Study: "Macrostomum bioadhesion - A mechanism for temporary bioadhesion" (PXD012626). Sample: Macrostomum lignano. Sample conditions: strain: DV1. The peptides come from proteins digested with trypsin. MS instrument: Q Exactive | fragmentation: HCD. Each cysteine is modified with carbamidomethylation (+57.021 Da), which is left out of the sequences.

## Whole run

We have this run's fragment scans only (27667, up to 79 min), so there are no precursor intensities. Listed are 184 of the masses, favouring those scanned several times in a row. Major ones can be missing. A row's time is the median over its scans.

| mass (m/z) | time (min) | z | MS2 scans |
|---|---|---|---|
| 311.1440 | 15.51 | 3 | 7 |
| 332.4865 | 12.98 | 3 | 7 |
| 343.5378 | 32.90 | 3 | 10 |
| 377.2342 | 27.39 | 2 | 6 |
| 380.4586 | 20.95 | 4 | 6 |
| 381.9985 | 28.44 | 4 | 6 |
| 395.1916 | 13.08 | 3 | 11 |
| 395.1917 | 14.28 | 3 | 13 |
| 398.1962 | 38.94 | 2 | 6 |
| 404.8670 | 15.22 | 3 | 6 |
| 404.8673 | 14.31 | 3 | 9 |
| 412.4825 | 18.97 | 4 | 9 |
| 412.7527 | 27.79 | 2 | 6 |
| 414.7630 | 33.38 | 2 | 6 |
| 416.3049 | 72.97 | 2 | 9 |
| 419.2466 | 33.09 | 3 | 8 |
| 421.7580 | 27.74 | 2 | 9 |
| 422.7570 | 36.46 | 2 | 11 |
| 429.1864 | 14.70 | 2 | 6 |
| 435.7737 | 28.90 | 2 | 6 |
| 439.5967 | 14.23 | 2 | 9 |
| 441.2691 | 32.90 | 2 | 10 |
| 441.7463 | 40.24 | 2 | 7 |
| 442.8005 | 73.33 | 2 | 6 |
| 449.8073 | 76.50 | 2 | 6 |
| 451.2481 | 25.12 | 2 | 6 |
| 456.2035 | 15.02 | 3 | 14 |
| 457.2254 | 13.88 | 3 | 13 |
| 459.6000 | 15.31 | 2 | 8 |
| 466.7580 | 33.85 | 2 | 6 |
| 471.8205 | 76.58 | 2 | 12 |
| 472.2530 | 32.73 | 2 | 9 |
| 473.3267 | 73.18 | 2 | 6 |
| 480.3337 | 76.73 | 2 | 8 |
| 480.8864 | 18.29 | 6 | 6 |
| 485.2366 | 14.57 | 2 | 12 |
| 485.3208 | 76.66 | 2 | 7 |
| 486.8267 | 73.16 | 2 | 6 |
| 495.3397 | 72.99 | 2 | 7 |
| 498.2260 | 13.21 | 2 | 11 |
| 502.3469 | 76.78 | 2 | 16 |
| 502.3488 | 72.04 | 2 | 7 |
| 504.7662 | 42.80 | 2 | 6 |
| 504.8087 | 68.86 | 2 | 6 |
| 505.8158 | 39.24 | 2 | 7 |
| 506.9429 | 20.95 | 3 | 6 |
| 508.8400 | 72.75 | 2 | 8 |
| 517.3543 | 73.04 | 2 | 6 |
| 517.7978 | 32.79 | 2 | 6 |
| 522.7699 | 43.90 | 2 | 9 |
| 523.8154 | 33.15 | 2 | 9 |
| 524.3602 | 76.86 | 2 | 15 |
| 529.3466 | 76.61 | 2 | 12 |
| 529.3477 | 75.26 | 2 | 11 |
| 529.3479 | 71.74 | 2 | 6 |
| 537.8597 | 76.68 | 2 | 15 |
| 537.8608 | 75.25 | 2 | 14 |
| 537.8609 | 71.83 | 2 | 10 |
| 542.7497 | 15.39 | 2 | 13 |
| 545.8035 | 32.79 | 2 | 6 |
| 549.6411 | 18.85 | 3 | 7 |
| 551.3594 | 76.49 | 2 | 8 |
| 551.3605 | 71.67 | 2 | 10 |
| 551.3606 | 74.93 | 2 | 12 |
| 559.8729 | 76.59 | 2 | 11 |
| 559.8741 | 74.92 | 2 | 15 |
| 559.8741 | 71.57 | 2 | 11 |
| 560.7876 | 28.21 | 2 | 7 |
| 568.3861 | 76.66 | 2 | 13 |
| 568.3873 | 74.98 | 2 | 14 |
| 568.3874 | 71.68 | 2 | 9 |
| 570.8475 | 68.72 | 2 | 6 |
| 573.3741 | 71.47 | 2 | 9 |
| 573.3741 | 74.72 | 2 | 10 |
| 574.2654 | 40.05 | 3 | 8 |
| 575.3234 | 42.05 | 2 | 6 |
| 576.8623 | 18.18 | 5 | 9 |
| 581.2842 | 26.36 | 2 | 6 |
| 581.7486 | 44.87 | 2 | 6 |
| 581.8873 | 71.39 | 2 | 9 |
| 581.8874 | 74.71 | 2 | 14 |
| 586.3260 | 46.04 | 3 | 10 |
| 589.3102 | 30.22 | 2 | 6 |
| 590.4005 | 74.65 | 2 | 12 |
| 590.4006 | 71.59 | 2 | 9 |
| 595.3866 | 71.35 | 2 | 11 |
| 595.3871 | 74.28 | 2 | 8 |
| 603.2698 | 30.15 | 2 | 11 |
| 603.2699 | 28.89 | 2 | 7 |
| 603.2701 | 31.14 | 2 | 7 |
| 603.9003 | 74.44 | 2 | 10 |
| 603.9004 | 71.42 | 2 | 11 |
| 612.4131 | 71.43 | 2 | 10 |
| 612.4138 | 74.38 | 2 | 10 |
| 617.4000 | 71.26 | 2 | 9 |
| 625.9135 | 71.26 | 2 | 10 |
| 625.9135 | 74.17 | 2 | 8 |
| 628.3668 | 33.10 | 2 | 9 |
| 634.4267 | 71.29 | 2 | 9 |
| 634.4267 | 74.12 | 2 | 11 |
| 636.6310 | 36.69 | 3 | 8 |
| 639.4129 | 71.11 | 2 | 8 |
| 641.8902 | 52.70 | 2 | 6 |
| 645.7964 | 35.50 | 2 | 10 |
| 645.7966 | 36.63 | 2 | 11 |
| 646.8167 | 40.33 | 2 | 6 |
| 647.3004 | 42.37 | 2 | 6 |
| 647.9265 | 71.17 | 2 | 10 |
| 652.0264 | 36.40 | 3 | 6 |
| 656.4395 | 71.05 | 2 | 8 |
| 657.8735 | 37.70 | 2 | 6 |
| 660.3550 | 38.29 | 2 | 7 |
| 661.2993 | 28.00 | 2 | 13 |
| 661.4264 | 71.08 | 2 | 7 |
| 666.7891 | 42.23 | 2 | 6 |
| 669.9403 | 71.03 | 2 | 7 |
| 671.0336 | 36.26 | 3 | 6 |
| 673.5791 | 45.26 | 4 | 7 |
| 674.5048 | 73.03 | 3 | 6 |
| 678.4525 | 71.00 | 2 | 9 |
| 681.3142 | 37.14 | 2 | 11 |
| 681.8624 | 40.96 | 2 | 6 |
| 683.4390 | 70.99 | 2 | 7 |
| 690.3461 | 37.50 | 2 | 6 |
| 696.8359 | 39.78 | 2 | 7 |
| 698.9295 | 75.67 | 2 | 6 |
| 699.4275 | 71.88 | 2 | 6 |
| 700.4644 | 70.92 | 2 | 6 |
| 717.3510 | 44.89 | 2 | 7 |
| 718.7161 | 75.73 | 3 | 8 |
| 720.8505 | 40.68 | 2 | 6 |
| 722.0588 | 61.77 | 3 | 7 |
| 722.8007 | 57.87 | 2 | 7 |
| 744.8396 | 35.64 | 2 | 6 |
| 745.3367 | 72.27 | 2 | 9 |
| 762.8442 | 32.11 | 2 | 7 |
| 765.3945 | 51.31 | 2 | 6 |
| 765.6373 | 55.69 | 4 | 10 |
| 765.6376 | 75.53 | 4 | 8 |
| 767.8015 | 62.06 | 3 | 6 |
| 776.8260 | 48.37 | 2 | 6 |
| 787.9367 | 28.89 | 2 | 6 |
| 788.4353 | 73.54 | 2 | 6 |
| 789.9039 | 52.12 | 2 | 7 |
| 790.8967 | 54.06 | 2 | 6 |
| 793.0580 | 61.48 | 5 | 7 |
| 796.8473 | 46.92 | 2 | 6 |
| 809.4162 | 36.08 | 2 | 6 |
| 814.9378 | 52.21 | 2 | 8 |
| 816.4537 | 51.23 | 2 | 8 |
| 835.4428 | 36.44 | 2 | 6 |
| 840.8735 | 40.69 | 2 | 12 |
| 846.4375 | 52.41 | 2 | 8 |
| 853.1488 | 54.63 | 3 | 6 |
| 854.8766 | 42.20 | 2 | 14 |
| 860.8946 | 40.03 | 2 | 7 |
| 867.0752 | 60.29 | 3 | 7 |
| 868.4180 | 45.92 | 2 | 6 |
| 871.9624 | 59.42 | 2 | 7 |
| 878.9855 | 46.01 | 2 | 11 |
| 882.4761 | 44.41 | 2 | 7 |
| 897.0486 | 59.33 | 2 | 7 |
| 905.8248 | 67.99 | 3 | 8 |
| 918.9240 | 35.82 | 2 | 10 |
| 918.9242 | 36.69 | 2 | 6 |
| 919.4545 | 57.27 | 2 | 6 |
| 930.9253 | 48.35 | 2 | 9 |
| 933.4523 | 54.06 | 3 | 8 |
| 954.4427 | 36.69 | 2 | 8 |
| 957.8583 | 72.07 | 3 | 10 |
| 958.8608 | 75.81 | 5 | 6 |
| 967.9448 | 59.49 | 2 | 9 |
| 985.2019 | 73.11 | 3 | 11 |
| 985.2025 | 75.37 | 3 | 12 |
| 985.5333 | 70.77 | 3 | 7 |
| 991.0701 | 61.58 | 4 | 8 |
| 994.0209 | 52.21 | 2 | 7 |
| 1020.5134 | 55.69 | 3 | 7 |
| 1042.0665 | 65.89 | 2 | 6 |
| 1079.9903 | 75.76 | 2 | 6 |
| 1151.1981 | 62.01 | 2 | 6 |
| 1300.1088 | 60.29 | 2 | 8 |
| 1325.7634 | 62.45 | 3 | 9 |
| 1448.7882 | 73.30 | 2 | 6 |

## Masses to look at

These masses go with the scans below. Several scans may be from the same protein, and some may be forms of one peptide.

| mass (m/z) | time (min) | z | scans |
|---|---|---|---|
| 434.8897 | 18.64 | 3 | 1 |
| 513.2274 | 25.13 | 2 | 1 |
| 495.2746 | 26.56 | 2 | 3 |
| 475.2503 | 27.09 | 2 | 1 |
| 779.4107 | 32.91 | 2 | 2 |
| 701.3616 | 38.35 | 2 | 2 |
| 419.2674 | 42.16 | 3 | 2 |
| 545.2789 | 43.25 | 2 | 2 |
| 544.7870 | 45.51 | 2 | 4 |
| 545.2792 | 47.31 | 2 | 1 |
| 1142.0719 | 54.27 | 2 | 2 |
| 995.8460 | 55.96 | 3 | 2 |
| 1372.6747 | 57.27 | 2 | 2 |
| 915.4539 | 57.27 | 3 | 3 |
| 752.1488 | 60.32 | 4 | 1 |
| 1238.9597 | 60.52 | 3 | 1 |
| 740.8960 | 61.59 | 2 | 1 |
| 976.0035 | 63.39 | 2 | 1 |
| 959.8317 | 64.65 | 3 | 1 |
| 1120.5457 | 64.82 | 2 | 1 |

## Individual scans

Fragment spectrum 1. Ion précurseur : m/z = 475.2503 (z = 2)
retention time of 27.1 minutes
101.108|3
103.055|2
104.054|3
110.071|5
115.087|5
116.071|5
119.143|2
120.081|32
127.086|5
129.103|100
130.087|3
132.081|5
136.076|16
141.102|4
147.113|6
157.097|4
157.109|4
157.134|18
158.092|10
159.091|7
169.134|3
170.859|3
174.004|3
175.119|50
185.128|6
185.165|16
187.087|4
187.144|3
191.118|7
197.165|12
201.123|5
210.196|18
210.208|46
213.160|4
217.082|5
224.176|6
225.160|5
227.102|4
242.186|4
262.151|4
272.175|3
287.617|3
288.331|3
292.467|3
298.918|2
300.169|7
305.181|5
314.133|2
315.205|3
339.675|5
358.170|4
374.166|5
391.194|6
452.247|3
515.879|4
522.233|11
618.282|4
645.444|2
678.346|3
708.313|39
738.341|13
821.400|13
Leading candidate: KLWMTDR
Posterior probability: 0.99
From: VWFD domain-containing protein (BOX15_Mlig008746g5, A0A267G4B8)
Fragment assignments: a1 (101.11) | imm M (104.05) | y1-H2O (157.11) | y1-NH3 (158.09) | imm W (159.09) | y1 (175.12) | b2-H2O (224.18) | b2-NH3 (225.16) | b2 (242.19) | y3-NH3 (374.17) | y3 (391.19) | y4 (522.23) | y5 (708.31) | y6 (821.40)

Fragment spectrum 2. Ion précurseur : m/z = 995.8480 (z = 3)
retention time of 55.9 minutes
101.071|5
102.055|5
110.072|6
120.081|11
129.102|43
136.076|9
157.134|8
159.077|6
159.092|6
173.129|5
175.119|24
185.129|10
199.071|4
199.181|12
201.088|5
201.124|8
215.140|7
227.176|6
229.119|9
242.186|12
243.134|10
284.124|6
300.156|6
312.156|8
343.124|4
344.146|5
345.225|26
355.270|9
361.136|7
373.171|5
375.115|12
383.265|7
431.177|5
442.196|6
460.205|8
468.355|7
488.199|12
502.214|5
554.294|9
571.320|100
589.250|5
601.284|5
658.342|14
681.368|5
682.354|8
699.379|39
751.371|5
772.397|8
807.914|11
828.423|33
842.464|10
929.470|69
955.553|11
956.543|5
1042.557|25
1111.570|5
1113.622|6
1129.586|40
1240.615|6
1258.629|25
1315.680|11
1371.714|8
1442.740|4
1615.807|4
Leading candidate: LKLIGSDDISASDVEALESLTEQPEGLR
Posterior probability: 0.99
From: VWFD domain-containing protein (BOX15_Mlig008746g5, A0A267G4B8)
Fragment assignments: imm Q (101.07) | imm E (102.06) | internal AL-CO (157.13) | internal SA (159.08) | internal IS-CO (173.13) | y1 (175.12) | internal AL (185.13) | internal LI-CO (199.18) | internal EA (201.09) | internal IS (201.12) | internal LT (215.14) | internal LI (227.18) | internal DI (229.12) | b2 (242.19) | internal LE (243.13) | internal PEG (284.12) | internal VEA (300.16) | internal DDI (344.15) | y3 (345.23) | b3 (355.27) | internal SASD (361.14) | internal IGSD (373.17) | internal GSDD (375.12) | internal SDDI (431.18) | b4 (468.36) | y5-NH3 (554.29) | y5 (571.32) | b13^2 (658.34) | y6-H2O (681.37) | y6-NH3 (682.35) | y6 (699.38) | b15^2 (772.40) | b16^2 (807.91) | y7 (828.42) | b8 (842.46) | y8 (929.47) | b9 (955.55) | y10-H2O (1111.57) | b11 (1113.62) | y10 (1129.59) | y11-H2O (1240.62) | y11 (1258.63) | b13 (1315.68) | y12 (1371.71) | y13 (1442.74)

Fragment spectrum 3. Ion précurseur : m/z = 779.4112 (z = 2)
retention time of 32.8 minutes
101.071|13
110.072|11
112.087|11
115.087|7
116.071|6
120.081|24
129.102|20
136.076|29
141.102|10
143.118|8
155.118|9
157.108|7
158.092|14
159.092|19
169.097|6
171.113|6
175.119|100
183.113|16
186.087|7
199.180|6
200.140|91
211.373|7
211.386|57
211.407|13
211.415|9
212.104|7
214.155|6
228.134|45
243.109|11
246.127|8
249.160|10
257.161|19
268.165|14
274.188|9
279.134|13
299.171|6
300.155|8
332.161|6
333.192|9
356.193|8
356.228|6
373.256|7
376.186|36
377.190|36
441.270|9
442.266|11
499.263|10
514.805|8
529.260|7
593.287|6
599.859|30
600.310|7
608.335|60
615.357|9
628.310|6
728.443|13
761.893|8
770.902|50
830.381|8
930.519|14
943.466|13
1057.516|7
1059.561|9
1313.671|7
Leading candidate: NIDREAMLNQVVR
Posterior probability: 0.99
From: VWFD domain-containing protein (BOX15_Mlig008746g5, A0A267G4B8)
Fragment assignments: imm Q (101.07) | imm R-NH3 (112.09) | y1-H2O (157.11) | y1-NH3 (158.09) | y1 (175.12) | a2 (200.14) | b2 (228.13) | internal NQ (243.11) | y2-NH3 (257.16) | y2 (274.19) | internal LNQ (356.19) | y3-NH3 (356.23) | y3 (373.26) | b4 (499.26) | b9^2 (529.26) | b10^2 (593.29) | a5 (600.31) | y10^2 (608.34) | y5 (615.36) | b5 (628.31) | y6 (728.44) | precursor-NH3^2 (770.90) | b7 (830.38) | y8 (930.52) | b8 (943.47) | b9 (1057.52) | y9 (1059.56) | y11-NH3 (1313.67)

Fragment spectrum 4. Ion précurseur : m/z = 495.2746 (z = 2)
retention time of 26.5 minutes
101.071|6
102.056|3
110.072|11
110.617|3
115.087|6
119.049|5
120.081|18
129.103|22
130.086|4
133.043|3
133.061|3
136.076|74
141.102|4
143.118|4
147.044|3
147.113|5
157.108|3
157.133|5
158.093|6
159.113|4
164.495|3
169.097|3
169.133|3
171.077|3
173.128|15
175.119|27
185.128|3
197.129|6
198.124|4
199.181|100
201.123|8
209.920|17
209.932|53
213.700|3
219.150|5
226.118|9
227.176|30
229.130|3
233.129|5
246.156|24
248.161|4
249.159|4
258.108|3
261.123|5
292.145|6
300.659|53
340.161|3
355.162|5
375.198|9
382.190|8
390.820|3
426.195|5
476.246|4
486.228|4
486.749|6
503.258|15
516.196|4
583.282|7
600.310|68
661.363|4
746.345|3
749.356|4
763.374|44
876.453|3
Leading candidate: LIYPQEAR
Posterior probability: 0.99
From: VWFD domain-containing protein (BOX15_Mlig008746g5, A0A267G4B8)
Fragment assignments: imm Q (101.07) | imm E (102.06) | imm Y (136.08) | y1-H2O (157.11) | y1-NH3 (158.09) | y1 (175.12) | internal PQ-CO (198.12) | a2 (199.18) | internal PQ (226.12) | b2 (227.18) | y2-NH3 (229.13) | internal YP-CO (233.13) | y2 (246.16) | internal QE (258.11) | internal YP (261.12) | y5-NH3^2 (292.15) | y5^2 (300.66) | internal PQE (355.16) | y3 (375.20) | y6^2 (382.19) | internal PQEA (426.20) | y4-NH3 (486.23) | y4 (503.26) | y5-NH3 (583.28) | y5 (600.31) | y6-NH3 (746.35) | y6 (763.37) | y7 (876.45)

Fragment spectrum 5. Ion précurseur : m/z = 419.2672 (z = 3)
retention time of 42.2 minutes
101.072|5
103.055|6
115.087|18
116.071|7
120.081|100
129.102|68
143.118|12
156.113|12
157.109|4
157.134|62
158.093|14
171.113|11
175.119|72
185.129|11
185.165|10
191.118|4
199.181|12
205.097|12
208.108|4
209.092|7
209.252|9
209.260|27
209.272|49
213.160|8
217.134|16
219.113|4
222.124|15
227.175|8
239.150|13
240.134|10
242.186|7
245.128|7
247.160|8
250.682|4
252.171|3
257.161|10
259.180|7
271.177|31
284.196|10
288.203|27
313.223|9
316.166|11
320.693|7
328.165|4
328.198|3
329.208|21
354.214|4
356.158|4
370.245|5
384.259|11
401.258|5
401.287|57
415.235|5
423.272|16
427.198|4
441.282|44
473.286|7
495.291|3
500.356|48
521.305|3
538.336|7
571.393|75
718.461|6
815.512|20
Leading candidate: ALKQPFAVLLR
Posterior probability: 0.99
From: VWFD domain-containing protein (BOX15_Mlig008746g5, A0A267G4B8)
Fragment assignments: imm Q (101.07) | imm F (120.08) | internal AV-CO (143.12) | y1-H2O (157.11) | a2 (157.13) | y1-NH3 (158.09) | internal AV (171.11) | y1 (175.12) | b2 (185.13) | internal VL-CO (185.17) | internal FA-CO (191.12) | internal LL-CO (199.18) | internal VL (213.16) | internal PF-CO (217.13) | internal FA (219.11) | internal LL (227.18) | internal LK (242.19) | internal PF (245.13) | y4^2 (250.68) | internal KQ (257.16) | y2-NH3 (271.18) | internal AVL (284.20) | y2 (288.20) | b3 (313.22) | internal PFA (316.17) | internal KQP (354.21) | internal LKQ (370.25) | y3-NH3 (384.26) | y3 (401.29) | internal PFAV (415.24) | b4-H2O (423.27) | b4 (441.28) | y4 (500.36) | b5-NH3 (521.31) | b5 (538.34) | y5 (571.39) | y6 (718.46) | y7 (815.51)

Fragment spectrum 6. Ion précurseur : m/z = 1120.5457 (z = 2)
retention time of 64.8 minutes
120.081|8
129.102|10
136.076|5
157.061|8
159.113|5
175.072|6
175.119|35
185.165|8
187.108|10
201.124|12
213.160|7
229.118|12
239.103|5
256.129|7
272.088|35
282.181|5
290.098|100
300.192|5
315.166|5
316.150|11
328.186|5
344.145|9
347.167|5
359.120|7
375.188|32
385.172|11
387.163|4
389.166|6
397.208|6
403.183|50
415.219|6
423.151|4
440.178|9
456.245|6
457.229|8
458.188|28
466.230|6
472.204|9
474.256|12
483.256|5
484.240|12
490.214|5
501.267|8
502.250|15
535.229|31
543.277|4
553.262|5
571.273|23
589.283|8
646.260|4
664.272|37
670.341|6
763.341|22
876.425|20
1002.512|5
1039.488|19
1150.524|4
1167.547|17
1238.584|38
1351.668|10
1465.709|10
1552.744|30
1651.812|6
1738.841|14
Leading candidate: SSDLVSVSNLAQYLVEMGGDR
Posterior probability: 0.99
From: VWFD domain-containing protein (BOX15_Mlig008746g5, A0A267G4B8)
Fragment assignments: imm Y (136.08) | b2-H2O (157.06) | internal VS-CO (159.11) | b2 (175.07) | y1 (175.12) | internal LV-CO (185.17) | internal VS (187.11) | internal DL-CO (201.12) | internal LV (213.16) | internal DL (229.12) | b3-H2O (272.09) | internal LVS-H2O (282.18) | b3 (290.10) | internal LVS (300.19) | internal SNL (315.17) | internal SDL (316.15) | internal DLV (328.19) | y3 (347.17) | a4 (375.19) | b4-H2O (385.17) | y4-NH3 (387.16) | b4 (403.18) | internal SDLV (415.22) | a5 (474.26) | b5-H2O (484.24) | b5 (502.25) | y5 (535.23) | b6-H2O (571.27) | b6 (589.28) | y6-H2O (646.26) | y6 (664.27) | b7-H2O (670.34) | y7 (763.34) | y8 (876.43) | b10 (1002.51) | y9 (1039.49) | y10-NH3 (1150.52) | y10 (1167.55) | y11 (1238.58) | y12 (1351.67) | y13 (1465.71) | y14 (1552.74) | y15 (1651.81) | y16 (1738.84)

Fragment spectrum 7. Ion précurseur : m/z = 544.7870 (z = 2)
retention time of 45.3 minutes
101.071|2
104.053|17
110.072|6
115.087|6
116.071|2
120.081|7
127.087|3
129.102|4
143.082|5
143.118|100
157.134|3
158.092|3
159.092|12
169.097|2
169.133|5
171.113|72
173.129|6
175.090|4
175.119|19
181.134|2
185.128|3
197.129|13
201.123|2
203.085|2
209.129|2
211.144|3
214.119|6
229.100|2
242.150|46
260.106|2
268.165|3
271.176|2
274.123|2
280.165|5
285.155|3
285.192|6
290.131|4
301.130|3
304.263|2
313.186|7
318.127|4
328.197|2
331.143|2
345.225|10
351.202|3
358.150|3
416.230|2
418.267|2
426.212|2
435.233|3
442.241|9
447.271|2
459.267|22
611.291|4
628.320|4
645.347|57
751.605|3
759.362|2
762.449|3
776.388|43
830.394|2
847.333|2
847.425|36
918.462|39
Leading candidate: GLAAMWNGLR
Posterior probability: 0.99
From: VWFD domain-containing protein (BOX15_Mlig008746g5, A0A267G4B8)
Fragment assignments: imm M (104.05) | internal AA-CO (115.09) | internal AA (143.08) | a2 (143.12) | internal LA-CO (157.13) | y1-NH3 (158.09) | imm W (159.09) | b2 (171.11) | internal AM-CO (175.09) | y1 (175.12) | internal LA (185.13) | internal AM (203.09) | b3 (242.15) | y2-NH3 (271.18) | internal AAM (274.12) | internal NGL (285.16) | a4 (285.19) | internal MW-CO (290.13) | internal WN (301.13) | b4 (313.19) | internal MW (318.13) | y3-NH3 (328.20) | y3 (345.23) | internal WNG (358.15) | y4-NH3 (442.24) | y4 (459.27) | y5-NH3 (628.32) | y5 (645.35) | y6-NH3 (759.36) | y6 (776.39) | y7-NH3 (830.39) | y7 (847.43) | y8 (918.46)

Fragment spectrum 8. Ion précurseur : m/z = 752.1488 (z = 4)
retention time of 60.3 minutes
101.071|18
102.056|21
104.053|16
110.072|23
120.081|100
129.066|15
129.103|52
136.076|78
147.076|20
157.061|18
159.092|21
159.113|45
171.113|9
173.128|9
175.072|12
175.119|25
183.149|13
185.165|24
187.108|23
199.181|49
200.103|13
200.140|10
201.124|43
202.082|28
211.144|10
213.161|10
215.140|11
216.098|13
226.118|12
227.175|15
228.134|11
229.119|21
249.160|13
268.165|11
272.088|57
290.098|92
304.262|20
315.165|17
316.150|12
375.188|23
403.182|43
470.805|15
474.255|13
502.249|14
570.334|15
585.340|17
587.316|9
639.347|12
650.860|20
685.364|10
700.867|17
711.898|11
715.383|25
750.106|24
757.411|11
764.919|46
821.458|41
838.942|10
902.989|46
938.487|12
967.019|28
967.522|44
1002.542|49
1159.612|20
Against scan 6, this peptide measures about 765.49 Da heavier. The peaks in common include scan 6's b2, b3, b4 and b5.
Leading candidate: SSDLVSVSNLAQYLVEMGGDRASPLIRK
Posterior probability: 0.99
From: VWFD domain-containing protein (BOX15_Mlig008746g5, A0A267G4B8)
Fragment assignments: imm Q (101.07) | imm E (102.06) | imm M (104.05) | y1-H2O (129.10) | imm Y (136.08) | a2 (147.08) | b2-H2O (157.06) | internal VS-CO (159.11) | b2 (175.07) | internal PL-CO (183.15) | internal LV-CO (185.17) | internal VS (187.11) | internal LI-CO (199.18) | internal AQ (200.10) | y3-NH3^2 (200.14) | internal DL-CO (201.12) | internal SN (202.08) | internal PL (211.14) | internal LV (213.16) | internal LI (227.18) | internal NL (228.13) | internal DL (229.12) | b3-H2O (272.09) | b3 (290.10) | internal SNL (315.17) | internal SDL (316.15) | a4 (375.19) | b4 (403.18) | y8^2 (470.81) | a5 (474.26) | b5 (502.25) | y11^2 (585.34) | y12^2 (650.86) | y13^2 (715.38) | y14^2 (764.92) | y15^2 (821.46) | y16^2 (902.99) | y17^2 (967.02) | y17^2+i (967.52) | y18^2 (1002.54) | y21^2 (1159.61)

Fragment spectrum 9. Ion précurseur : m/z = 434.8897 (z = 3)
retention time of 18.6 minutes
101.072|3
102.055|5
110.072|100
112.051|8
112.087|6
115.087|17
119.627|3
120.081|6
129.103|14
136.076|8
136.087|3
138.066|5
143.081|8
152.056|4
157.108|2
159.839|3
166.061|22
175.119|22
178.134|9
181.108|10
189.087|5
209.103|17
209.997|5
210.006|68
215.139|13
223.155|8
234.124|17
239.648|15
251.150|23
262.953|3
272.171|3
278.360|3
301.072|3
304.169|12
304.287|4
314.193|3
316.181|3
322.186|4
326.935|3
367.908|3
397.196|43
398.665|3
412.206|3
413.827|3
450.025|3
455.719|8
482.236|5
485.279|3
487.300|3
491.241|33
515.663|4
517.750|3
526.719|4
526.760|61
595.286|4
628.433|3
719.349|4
Leading candidate: IHAASSEEFRR
Posterior probability: 0.99
From: VWFD domain-containing protein (BOX15_Mlig008746g5, A0A267G4B8)
Fragment assignments: imm E (102.06) | imm H (110.07) | imm R-NH3 (112.09) | internal AA-CO (115.09) | imm F (120.08) | internal AA (143.08) | y1-H2O (157.11) | y1 (175.12) | internal HA-CO (181.11) | internal HA (209.10) | a2 (223.16) | y3^2 (239.65) | b2 (251.15) | y4^2 (304.17) | y2-NH3 (314.19) | b3 (322.19) | y10^3 (397.20) | y6^2 (412.21) | y7^2 (455.72) | y8-H2O^2 (482.24) | y8^2 (491.24) | y9-H2O^2 (517.75) | y9^2 (526.76) | y10^2 (595.29) | y5-NH3 (719.35)

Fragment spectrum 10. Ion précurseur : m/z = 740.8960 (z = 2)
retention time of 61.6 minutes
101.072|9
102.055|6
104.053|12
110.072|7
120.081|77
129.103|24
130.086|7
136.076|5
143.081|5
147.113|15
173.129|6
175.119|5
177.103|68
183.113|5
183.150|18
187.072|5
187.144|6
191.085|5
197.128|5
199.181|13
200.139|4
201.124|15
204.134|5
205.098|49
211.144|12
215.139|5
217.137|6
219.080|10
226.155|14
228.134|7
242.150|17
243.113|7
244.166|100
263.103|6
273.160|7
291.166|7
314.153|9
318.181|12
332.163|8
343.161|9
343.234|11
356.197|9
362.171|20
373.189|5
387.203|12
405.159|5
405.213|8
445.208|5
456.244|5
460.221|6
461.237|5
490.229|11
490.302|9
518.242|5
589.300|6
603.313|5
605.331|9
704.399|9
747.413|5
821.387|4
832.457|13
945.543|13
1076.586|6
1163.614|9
Leading candidate: GFLSMLQVDFVPK
Posterior probability: 0.99
From: VWFD domain-containing protein (BOX15_Mlig008746g5, A0A267G4B8)
Fragment assignments: imm Q (101.07) | imm M (104.05) | imm F (120.08) | y1-H2O (129.10) | y1-NH3 (130.09) | y1 (147.11) | internal LS-CO (173.13) | a2 (177.10) | internal LS-H2O (183.11) | internal SM-CO (191.09) | internal VP (197.13) | internal QV-CO (200.14) | internal LS (201.12) | b2 (205.10) | internal SM (219.08) | y2-H2O (226.16) | internal QV (228.13) | internal LQ (242.15) | y2 (244.17) | internal DF (263.10) | internal LSM-H2O (314.15) | b3 (318.18) | internal LSM (332.16) | internal QVD (343.16) | y3 (343.23) | internal VDF (362.17) | internal MLQ (373.19) | b4-H2O (387.20) | b4 (405.21) | internal LQVD (456.24) | internal SMLQ (460.22) | internal VDFV (461.24) | internal QVDF (490.23) | y4 (490.30) | b5-H2O (518.24) | y5 (605.33) | y6 (704.40) | y7 (832.46) | y8 (945.54) | y9 (1076.59) | y10 (1163.61)

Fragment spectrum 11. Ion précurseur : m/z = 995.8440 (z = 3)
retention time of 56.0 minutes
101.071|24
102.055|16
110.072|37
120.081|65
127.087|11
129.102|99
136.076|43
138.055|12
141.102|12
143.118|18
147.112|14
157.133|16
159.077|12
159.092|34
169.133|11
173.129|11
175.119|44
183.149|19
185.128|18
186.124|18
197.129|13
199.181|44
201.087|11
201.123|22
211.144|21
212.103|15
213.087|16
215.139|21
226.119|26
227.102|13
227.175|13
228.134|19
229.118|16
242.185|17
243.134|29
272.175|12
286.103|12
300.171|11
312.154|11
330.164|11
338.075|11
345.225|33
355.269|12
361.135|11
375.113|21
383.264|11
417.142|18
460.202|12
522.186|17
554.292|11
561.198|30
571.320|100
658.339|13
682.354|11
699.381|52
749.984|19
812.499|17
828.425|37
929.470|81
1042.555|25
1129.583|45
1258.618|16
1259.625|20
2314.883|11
Same precursor as scan 2 and at about the same time. Shared peaks include scan 2's y1, y3, y5, y6, y7, y8, y10 and y11.
Leading candidate: LKLIGSDDISASDVEALESLTEQPEGLR
Posterior probability: 0.90
From: VWFD domain-containing protein (BOX15_Mlig008746g5, A0A267G4B8)
Fragment assignments: imm Q (101.07) | imm E (102.06) | b3-H2O^2 (169.13) | y1 (175.12) | b2 (242.19) | internal LES-H2O (312.15) | internal LES (330.16) | y3 (345.23) | b3 (355.27) | internal SASD (361.14) | internal GSDD (375.11) | y5-NH3 (554.29) | y5 (571.32) | b13^2 (658.34) | y6-NH3 (682.35) | y6 (699.38) | y7 (828.43) | y8 (929.47) | y9 (1042.56) | y10 (1129.58) | y11 (1258.62) | y11+i (1259.63)

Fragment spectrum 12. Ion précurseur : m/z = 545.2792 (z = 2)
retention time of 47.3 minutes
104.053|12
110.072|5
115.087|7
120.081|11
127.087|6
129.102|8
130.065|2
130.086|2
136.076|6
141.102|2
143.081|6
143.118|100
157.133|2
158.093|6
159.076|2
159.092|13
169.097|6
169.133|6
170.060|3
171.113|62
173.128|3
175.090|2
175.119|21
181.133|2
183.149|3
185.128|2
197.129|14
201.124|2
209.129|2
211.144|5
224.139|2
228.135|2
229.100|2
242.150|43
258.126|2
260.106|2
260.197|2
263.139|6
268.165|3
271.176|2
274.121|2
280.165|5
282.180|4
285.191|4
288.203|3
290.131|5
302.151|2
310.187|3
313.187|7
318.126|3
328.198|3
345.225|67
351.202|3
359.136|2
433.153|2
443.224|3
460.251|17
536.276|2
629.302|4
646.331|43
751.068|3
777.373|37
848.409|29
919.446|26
Relative to scan 7, the neutral mass is about 0.98 Da heavier. The peaks in common include scan 7's b2, b3, b4, y1 and y3. Moved by the same mass: scan 7's y4 to 460.25, y5 to 646.33, y6 to 777.37, y7 to 848.41, y8 to 919.45.
Leading candidate: GLAAMWN(+0.98)GLR
Posterior probability: 0.99
From: VWFD domain-containing protein (BOX15_Mlig008746g5, A0A267G4B8)
Fragment assignments: imm M (104.05) | internal AA-CO (115.09) | internal AA (143.08) | a2 (143.12) | internal LA-CO (157.13) | y1-NH3 (158.09) | imm W (159.09) | b2 (171.11) | y1 (175.12) | internal LA (185.13) | b3-H2O (224.14) | b3 (242.15) | y2-NH3 (271.18) | internal AAM (274.12) | a4 (285.19) | y2 (288.20) | internal MW-CO (290.13) | b4 (313.19) | internal MW (318.13) | y3-NH3 (328.20) | y3 (345.23) | internal WN(+0.98)G (359.14) | internal MWN(+0.98) (433.15) | y4-NH3 (443.22) | y4 (460.25) | precursor-H2O^2 (536.28) | y5-NH3 (629.30) | y5 (646.33) | y6 (777.37) | y7 (848.41) | y8 (919.45)

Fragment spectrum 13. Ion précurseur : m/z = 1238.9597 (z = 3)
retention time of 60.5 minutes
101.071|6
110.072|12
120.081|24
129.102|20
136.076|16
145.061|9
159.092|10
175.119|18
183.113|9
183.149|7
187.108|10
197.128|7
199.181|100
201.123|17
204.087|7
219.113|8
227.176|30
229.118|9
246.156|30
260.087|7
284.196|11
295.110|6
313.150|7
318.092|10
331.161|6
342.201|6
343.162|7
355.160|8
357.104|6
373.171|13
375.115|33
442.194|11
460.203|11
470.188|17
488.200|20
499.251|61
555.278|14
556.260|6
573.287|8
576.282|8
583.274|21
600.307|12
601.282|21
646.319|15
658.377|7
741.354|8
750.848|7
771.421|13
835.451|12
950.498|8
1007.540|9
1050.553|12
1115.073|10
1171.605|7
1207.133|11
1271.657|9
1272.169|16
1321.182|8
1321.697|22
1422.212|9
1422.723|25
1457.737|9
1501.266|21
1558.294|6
Relative to scan 4, the neutral mass is about 2725.32 Da heavier. Shared peaks include scan 4's b2, y1, y2 and y5.
Leading candidate: LIGSDDISASDVEALESLTEQPEGLRLIYPQEAR
Posterior probability: 0.99
From: VWFD domain-containing protein (BOX15_Mlig008746g5, A0A267G4B8)
Fragment assignments: imm Q (101.07) | imm Y (136.08) | internal GS (145.06) | y1 (175.12) | internal IS-H2O (183.11) | a2 (199.18) | internal IS (201.12) | b2 (227.18) | internal DI (229.12) | y2 (246.16) | internal GSD (260.09) | b3 (284.20) | internal SDD (318.09) | internal EQP (355.16) | internal IGSD (373.17) | internal GSDD (375.12) | a6 (573.29) | b6-H2O (583.27) | y5 (600.31) | b6 (601.28) | y11^2 (658.38) | y13^2 (771.42) | y14^2 (835.45) | y16^2 (950.50) | y18^2 (1050.55) | y19^2 (1115.07) | y20^2 (1171.61) | y21^2 (1207.13) | y22^2 (1271.66) | y22^2+i (1272.17) | y23^2 (1321.18) | y25^2 (1422.21) | y25^2+i (1422.72) | y26^2 (1457.74) | y27^2 (1501.27) | b29^2 (1558.29)

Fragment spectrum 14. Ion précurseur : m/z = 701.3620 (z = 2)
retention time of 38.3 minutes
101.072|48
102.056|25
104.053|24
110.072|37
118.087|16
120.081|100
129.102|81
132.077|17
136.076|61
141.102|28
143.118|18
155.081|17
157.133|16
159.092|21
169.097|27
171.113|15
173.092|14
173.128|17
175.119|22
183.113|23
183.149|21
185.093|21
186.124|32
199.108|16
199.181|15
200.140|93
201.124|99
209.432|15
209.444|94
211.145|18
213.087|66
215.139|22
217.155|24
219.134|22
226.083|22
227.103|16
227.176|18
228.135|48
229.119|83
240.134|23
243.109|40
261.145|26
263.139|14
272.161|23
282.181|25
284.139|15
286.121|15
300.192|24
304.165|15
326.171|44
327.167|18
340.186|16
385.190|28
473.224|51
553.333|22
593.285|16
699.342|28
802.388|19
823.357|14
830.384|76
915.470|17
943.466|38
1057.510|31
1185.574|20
Against scan 3, the neutral mass is about 156.10 Da lighter. Shared peaks include scan 3's b2, b7, b8, b9 and b10^2. Shifted by that mass: scan 3's y2 to 118.09 (y1 here), y3 to 217.16 (y2 here).
Leading candidate: NIDREAMLNQVV
Posterior probability: 0.99
From: VWFD domain-containing protein (BOX15_Mlig008746g5, A0A267G4B8)
Fragment assignments: imm Q (101.07) | imm E (102.06) | imm M (104.05) | y1 (118.09) | a2 (200.14) | y2 (217.16) | b2 (228.14) | b10^2 (593.29) | b6 (699.34) | a7 (802.39) | b7 (830.38) | a8 (915.47) | b8 (943.47) | b9 (1057.51) | b10 (1185.57)

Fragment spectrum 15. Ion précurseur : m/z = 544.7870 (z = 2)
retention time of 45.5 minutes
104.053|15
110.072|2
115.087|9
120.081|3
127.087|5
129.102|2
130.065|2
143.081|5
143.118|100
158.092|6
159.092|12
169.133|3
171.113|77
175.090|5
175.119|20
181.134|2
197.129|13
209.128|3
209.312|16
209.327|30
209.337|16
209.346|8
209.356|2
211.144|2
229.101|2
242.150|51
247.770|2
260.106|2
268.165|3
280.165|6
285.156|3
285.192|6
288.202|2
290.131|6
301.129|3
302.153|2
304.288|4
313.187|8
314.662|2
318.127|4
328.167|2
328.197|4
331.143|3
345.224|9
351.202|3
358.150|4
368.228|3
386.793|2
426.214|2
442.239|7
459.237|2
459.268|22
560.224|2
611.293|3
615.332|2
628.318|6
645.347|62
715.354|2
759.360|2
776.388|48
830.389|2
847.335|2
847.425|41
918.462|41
Same precursor as scan 7 and at about the same time. Shared peaks include scan 7's b4, y1, y3, y4, y5, y6, y7 and y8.
Leading candidate: GLAAMWNGLR
Posterior probability: 0.99
From: VWFD domain-containing protein (BOX15_Mlig008746g5, A0A267G4B8)
Fragment assignments: imm M (104.05) | internal AA-CO (115.09) | internal AA (143.08) | a2 (143.12) | y1-NH3 (158.09) | imm W (159.09) | b2 (171.11) | y1 (175.12) | b3 (242.15) | internal NGL (285.16) | a4 (285.19) | y2 (288.20) | internal MW-CO (290.13) | internal WN (301.13) | b4 (313.19) | y5-NH3^2 (314.66) | internal MW (318.13) | y3-NH3 (328.20) | y3 (345.22) | internal WNG (358.15) | b5-H2O (426.21) | y4-NH3 (442.24) | y4 (459.27) | y5-NH3 (628.32) | y5 (645.35) | y6-NH3 (759.36) | y6 (776.39) | y7 (847.43) | y8 (918.46)

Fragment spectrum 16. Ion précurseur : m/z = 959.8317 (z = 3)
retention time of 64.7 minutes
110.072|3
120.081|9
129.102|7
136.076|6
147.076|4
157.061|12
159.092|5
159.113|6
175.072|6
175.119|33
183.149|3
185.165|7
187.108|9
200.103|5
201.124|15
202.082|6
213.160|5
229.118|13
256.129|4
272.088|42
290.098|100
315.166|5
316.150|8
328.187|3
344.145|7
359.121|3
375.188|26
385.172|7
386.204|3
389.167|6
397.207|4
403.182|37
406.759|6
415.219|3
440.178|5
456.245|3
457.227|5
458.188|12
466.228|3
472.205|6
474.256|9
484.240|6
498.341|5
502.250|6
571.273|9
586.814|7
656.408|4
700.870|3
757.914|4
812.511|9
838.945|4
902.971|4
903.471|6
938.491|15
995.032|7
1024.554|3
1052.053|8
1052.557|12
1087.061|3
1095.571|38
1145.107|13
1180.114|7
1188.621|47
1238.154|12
Relative to scan 8, this peptide measures about 128.09 Da lighter. Recurring here: that scan's b2, b3, b4 and b5. Moved by the same mass, divided by the ion's charge: scan 8's y8^2 to 406.76 (y7^2 here), y12^2 to 586.81 (y11^2 here), y14^2 to 700.87 (y13^2 here), y16^2 to 838.95 (y15^2 here), y17^2 to 902.97 (y16^2 here).
Leading candidate: SSDLVSVSNLAQYLVEMGGDRASPLIR
Posterior probability: 0.99
From: VWFD domain-containing protein (BOX15_Mlig008746g5, A0A267G4B8)
Fragment assignments: imm Y (136.08) | a2 (147.08) | b2-H2O (157.06) | internal VS-CO (159.11) | b2 (175.07) | y1 (175.12) | internal LV-CO (185.17) | internal VS (187.11) | internal AQ (200.10) | internal DL-CO (201.12) | internal SN (202.08) | internal LV (213.16) | internal DL (229.12) | internal ASP (256.13) | b3-H2O (272.09) | b3 (290.10) | internal SNL (315.17) | internal SDL (316.15) | internal DLV (328.19) | a4 (375.19) | b4-H2O (385.17) | internal SNLA (386.20) | b4 (403.18) | y7^2 (406.76) | internal SDLV (415.22) | a5 (474.26) | b5-H2O (484.24) | y4 (498.34) | b5 (502.25) | b6-H2O (571.27) | y11^2 (586.81) | y6 (656.41) | y13^2 (700.87) | y7 (812.51) | y15^2 (838.95) | y16^2 (902.97) | y16^2+i (903.47) | y17^2 (938.49) | y18^2 (995.03) | y10-NH3 (1024.55) | y19^2 (1052.05) | y19^2+i (1052.56) | y20-NH3^2 (1087.06) | y20^2 (1095.57) | y21^2 (1145.11) | y22-NH3^2 (1180.11) | y22^2 (1188.62) | y23^2 (1238.15)

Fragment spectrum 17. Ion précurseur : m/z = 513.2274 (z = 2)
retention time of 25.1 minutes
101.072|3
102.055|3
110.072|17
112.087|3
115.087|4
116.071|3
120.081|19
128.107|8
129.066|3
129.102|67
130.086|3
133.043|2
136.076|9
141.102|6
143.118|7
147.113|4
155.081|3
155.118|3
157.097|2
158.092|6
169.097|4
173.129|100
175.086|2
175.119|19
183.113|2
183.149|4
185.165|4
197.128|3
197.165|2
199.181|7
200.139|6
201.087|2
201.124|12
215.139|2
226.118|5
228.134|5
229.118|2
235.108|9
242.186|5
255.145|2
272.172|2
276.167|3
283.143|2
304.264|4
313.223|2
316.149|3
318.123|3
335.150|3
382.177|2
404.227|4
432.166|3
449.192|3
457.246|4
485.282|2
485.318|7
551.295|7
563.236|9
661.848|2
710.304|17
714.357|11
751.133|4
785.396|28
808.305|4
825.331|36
Leading candidate: SIDFNNCR
Posterior probability: 0.99
From: VWFD domain-containing protein (BOX15_Mlig008746g5, A0A267G4B8)
Fragment assignments: imm R-NH3 (112.09) | imm F (120.08) | imm C(cam) (133.04) | y1-NH3 (158.09) | a2 (173.13) | y1 (175.12) | b2-H2O (183.11) | b2 (201.12) | internal ID (229.12) | b3 (316.15) | y2-NH3 (318.12) | y2 (335.15) | y3-NH3 (432.17) | y3 (449.19) | y4 (563.24) | y5 (710.30) | y6-NH3 (808.31) | y6 (825.33)

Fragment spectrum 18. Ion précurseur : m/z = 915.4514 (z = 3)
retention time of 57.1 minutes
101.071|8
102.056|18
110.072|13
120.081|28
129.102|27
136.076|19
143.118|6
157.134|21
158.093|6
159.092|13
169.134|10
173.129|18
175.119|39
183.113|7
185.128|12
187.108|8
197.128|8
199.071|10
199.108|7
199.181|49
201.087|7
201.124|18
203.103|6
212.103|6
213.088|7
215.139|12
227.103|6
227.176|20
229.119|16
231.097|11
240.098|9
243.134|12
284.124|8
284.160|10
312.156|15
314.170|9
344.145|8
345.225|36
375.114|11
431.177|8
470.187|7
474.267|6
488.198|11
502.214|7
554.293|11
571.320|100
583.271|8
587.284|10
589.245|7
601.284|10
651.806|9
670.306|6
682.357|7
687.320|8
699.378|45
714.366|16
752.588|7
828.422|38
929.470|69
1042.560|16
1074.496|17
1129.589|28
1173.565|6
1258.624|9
Relative to scan 11, the neutral mass is about 241.18 Da lighter. Shared peaks include scan 11's y3, y5, y6, y7, y8, y9, y10 and y11.
Leading candidate: LIGSDDISASDVEALESLTEQPEGLR
Posterior probability: 0.99
From: VWFD domain-containing protein (BOX15_Mlig008746g5, A0A267G4B8)
Fragment assignments: imm Q (101.07) | imm E (102.06) | internal AL-CO (157.13) | y1-NH3 (158.09) | internal IS-CO (173.13) | y1 (175.12) | internal IS-H2O (183.11) | internal AL (185.13) | internal LT-H2O (197.13) | internal PE-CO (199.11) | a2 (199.18) | internal EA (201.09) | internal IS (201.12) | internal TE-CO (203.10) | internal TE-H2O (213.09) | internal LT (215.14) | internal PE (227.10) | b2 (227.18) | internal DI (229.12) | internal TE (231.10) | internal LE (243.13) | internal PEG (284.12) | internal EAL (314.17) | internal DDI (344.15) | y3 (345.23) | internal GSDD (375.11) | internal SDDI (431.18) | y4 (474.27) | y5-NH3 (554.29) | y5 (571.32) | b6-H2O (583.27) | b6 (601.28) | y6-NH3 (682.36) | y6 (699.38) | b7 (714.37) | y7 (828.42) | y8 (929.47) | y9 (1042.56) | b11 (1074.50) | y10 (1129.59) | b12 (1173.57) | y11 (1258.62)

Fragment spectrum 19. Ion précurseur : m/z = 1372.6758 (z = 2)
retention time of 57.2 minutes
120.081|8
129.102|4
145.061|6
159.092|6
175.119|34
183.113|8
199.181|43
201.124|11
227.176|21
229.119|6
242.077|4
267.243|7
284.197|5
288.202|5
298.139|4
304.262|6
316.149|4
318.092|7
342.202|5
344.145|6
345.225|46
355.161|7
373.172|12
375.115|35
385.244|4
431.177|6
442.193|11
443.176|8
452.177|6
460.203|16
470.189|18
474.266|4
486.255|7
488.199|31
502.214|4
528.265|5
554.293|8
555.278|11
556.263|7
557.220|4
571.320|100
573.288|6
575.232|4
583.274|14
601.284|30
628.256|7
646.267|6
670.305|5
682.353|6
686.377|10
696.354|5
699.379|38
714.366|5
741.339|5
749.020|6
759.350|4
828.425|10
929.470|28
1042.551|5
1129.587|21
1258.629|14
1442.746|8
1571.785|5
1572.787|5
Same neutral mass as scan 18, at another charge and at about the same time. Shared peaks include scan 18's y4, y5, y6, y7, y8, y9, y10 and y11.
Leading candidate: LIGSDDISASDVEALESLTEQPEGLR
Posterior probability: 0.99
From: VWFD domain-containing protein (BOX15_Mlig008746g5, A0A267G4B8)
Fragment assignments: internal GS (145.06) | y1 (175.12) | internal IS-H2O (183.11) | a2 (199.18) | internal IS (201.12) | b2 (227.18) | internal DI (229.12) | b3 (284.20) | y2 (288.20) | internal DIS-H2O (298.14) | internal DIS (316.15) | internal SDD (318.09) | internal DDI (344.15) | y3 (345.23) | internal EQP (355.16) | internal IGSD (373.17) | internal GSDD (375.12) | internal SDDI (431.18) | y4 (474.27) | b5 (486.26) | y5-NH3 (554.29) | y5 (571.32) | a6 (573.29) | b6-H2O (583.27) | b6 (601.28) | y6-NH3 (682.35) | a7 (686.38) | b7-H2O (696.35) | y6 (699.38) | b7 (714.37) | y7 (828.43) | y8 (929.47) | y9 (1042.55) | y10 (1129.59) | y11 (1258.63) | y13 (1442.75) | y14 (1571.79) | y14+i (1572.79)

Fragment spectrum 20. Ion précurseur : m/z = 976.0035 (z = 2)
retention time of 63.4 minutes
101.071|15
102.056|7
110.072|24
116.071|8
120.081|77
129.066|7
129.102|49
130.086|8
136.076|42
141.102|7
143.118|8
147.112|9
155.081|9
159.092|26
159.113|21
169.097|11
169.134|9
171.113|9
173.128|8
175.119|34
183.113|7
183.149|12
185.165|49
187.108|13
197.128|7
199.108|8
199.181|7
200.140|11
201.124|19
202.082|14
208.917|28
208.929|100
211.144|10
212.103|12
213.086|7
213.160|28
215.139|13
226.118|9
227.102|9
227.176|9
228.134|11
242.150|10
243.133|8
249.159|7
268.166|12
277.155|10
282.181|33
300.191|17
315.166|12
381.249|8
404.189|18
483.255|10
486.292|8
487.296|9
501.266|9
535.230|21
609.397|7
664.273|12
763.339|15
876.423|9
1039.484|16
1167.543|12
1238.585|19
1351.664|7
Against scan 6, the neutral mass is about 289.08 Da lighter. Recurring here: that scan's y5, y6, y7, y8, y9, y10, y11 and y12. Moved by the same mass: that scan's b5 to 213.16 (b2 here), b6 to 300.19 (b3 here).
Leading candidate: LVSVSNLAQYLVEMGGDR
Posterior probability: 0.99
From: VWFD domain-containing protein (BOX15_Mlig008746g5, A0A267G4B8)
Fragment assignments: imm Q (101.07) | imm E (102.06) | imm Y (136.08) | y1 (175.12) | a2 (185.17) | b2 (213.16) | b3-H2O (282.18) | b3 (300.19) | internal SNL (315.17) | b4-H2O (381.25) | y4 (404.19) | b5 (486.29) | y5 (535.23) | y6 (664.27) | y7 (763.34) | y8 (876.42) | y9 (1039.48) | y10 (1167.54) | y11 (1238.59) | y12 (1351.66)

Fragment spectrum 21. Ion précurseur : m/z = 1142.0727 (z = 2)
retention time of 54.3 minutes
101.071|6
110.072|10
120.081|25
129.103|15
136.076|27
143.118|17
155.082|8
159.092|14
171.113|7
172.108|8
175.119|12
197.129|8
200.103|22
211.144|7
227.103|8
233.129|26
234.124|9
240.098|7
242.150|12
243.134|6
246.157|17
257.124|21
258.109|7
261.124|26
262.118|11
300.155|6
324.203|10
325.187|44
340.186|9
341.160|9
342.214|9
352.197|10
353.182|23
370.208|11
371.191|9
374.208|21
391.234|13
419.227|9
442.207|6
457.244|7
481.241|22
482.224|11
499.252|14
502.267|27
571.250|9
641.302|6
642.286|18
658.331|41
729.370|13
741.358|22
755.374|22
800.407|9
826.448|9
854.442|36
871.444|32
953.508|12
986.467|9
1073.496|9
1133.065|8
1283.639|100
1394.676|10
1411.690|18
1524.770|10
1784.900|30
Leading candidate: QAGIEPYLQPLSDAAAPWEAR
Posterior probability: 0.99
From: VWFD domain-containing protein (BOX15_Mlig008746g5, A0A267G4B8)
Fragment assignments: a1 (101.07) | imm Y (136.08) | internal GI-CO (143.12) | imm W (159.09) | internal GI (171.11) | a2 (172.11) | y1 (175.12) | b2 (200.10) | internal PL (211.14) | internal EP (227.10) | internal PY-CO (233.13) | b3-NH3 (240.10) | internal LQ (242.15) | internal IE (243.13) | y2 (246.16) | b3 (257.12) | internal DAA (258.11) | internal PY (261.12) | internal GIE (300.16) | internal IEP (340.19) | a4 (342.21) | b4-H2O (352.20) | b4-NH3 (353.18) | b4 (370.21) | internal AGIE (371.19) | internal PYL (374.21) | b5-H2O (481.24) | b5-NH3 (482.22) | b5 (499.25) | internal PYLQ (502.27) | y5-NH3 (641.30) | y5 (658.33) | y6 (729.37) | b7-H2O (741.36) | y7 (800.41) | b8-H2O (854.44) | y8 (871.44) | y9 (986.47) | y10 (1073.50) | precursor-H2O^2 (1133.07) | y12 (1283.64) | y13 (1411.69) | y14 (1524.77) | y16 (1784.90)

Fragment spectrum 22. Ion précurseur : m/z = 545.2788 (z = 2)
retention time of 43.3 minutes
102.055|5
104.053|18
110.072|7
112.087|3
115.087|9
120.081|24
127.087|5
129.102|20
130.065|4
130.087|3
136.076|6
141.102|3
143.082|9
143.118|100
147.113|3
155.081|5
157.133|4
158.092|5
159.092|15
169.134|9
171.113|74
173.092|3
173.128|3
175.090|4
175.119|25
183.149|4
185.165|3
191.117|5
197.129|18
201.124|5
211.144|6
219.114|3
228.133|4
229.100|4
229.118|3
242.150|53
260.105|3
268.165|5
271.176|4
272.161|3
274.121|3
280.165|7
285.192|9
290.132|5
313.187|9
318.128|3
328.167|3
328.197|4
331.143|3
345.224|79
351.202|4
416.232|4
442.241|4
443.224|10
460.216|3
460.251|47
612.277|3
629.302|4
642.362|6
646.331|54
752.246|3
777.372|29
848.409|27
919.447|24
Same precursor as scan 12, but 4 min earlier. The peaks in common include that scan's b4, y1, y3, y4, y5, y6, y7 and y8.
Leading candidate: GLAAMWN(+0.98)GLR
Posterior probability: 0.99
From: VWFD domain-containing protein (BOX15_Mlig008746g5, A0A267G4B8)
Fragment assignments: imm M (104.05) | imm R-NH3 (112.09) | internal AA-CO (115.09) | internal AA (143.08) | a2 (143.12) | y1-NH3 (158.09) | imm W (159.09) | b2 (171.11) | y1 (175.12) | b3 (242.15) | y2-NH3 (271.18) | internal AAM (274.12) | a4 (285.19) | internal MW-CO (290.13) | b4 (313.19) | internal MW (318.13) | y3-NH3 (328.20) | y3 (345.22) | y4-H2O (442.24) | y4-NH3 (443.22) | y4 (460.25) | y5-NH3 (629.30) | y5 (646.33) | y6 (777.37) | y7 (848.41) | y8 (919.45)

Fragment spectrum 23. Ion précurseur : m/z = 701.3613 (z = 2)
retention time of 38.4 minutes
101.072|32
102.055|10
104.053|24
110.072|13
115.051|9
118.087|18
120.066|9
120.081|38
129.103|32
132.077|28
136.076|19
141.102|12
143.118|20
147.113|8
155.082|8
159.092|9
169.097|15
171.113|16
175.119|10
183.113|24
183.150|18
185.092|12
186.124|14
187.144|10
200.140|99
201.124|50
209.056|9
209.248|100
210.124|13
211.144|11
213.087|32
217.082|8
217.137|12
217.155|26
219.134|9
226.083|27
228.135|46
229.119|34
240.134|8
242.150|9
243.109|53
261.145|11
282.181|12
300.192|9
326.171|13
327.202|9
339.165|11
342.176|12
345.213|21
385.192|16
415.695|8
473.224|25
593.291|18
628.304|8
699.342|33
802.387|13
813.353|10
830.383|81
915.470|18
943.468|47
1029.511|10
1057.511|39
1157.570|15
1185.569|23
Same precursor as scan 14 and at about the same time. Shared peaks include that scan's b6, b7, b8, b9, b10, b10^2, y1 and y2.
Leading candidate: NIDREAMLNQVV
Posterior probability: 0.99
From: VWFD domain-containing protein (BOX15_Mlig008746g5, A0A267G4B8)
Fragment assignments: imm Q (101.07) | imm E (102.06) | imm M (104.05) | y1 (118.09) | a2 (200.14) | b2-H2O (210.12) | y2 (217.16) | b2 (228.14) | y3-H2O (327.20) | internal NQV (342.18) | y3 (345.21) | b7^2 (415.70) | b10^2 (593.29) | b5 (628.30) | b6 (699.34) | a7 (802.39) | b7-NH3 (813.35) | b7 (830.38) | a8 (915.47) | b8 (943.47) | a9 (1029.51) | b9 (1057.51) | y10-NH3 (1157.57) | b10 (1185.57)

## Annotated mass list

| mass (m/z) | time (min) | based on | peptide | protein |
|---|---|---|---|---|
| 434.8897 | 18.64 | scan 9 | IHAASSEEFRR | VWFD domain-containing protein (A0A267G4B8) |
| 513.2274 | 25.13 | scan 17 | SIDFNNCR | VWFD domain-containing protein (A0A267G4B8) |
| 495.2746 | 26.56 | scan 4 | LIYPQEAR | VWFD domain-containing protein (A0A267G4B8) |
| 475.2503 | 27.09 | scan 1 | KLWMTDR | VWFD domain-containing protein (A0A267G4B8) |
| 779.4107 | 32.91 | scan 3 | NIDREAMLNQVVR | VWFD domain-containing protein (A0A267G4B8) |
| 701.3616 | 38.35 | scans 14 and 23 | NIDREAMLNQVV | VWFD domain-containing protein (A0A267G4B8) |
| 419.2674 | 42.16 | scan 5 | ALKQPFAVLLR | VWFD domain-containing protein (A0A267G4B8) |
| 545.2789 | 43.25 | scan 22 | GLAAMWN(+0.98)GLR | VWFD domain-containing protein (A0A267G4B8) |
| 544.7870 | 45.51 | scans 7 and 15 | GLAAMWNGLR | VWFD domain-containing protein (A0A267G4B8) |
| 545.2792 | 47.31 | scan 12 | GLAAMWN(+0.98)GLR | VWFD domain-containing protein (A0A267G4B8) |
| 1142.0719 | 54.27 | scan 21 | QAGIEPYLQPLSDAAAPWEAR | VWFD domain-containing protein (A0A267G4B8) |
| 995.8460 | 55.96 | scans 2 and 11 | LKLIGSDDISASDVEALESLTEQPEGLR | VWFD domain-containing protein (A0A267G4B8) |
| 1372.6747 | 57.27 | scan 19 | LIGSDDISASDVEALESLTEQPEGLR | VWFD domain-containing protein (A0A267G4B8) |
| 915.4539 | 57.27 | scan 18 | LIGSDDISASDVEALESLTEQPEGLR | VWFD domain-containing protein (A0A267G4B8) |
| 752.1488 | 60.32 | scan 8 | SSDLVSVSNLAQYLVEMGGDRASPLIRK | VWFD domain-containing protein (A0A267G4B8) |
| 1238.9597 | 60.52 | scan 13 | LIGSDDISASDVEALESLTEQPEGLRLIYPQEAR | VWFD domain-containing protein (A0A267G4B8) |
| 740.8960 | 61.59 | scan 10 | GFLSMLQVDFVPK | VWFD domain-containing protein (A0A267G4B8) |
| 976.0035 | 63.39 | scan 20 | LVSVSNLAQYLVEMGGDR | VWFD domain-containing protein (A0A267G4B8) |
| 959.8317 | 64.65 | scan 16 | SSDLVSVSNLAQYLVEMGGDRASPLIR | VWFD domain-containing protein (A0A267G4B8) |
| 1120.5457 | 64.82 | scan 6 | SSDLVSVSNLAQYLVEMGGDR | VWFD domain-containing protein (A0A267G4B8) |

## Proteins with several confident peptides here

- Scans 1, 2, 3, 4, 5, 6, 7, 8, 9, 10, 11, 12, 13, 14, 15, 16, 17, 18, 19, 20, 21, 22 and 23: 17 peptides of VWFD domain-containing protein (BOX15_Mlig008746g5, A0A267G4B8). These scans cover residues 181-191, 216-228, 276-283, 291-300, 314-341, 369-417, 421-427, 579-599 and 601-611 of its 2152 residues.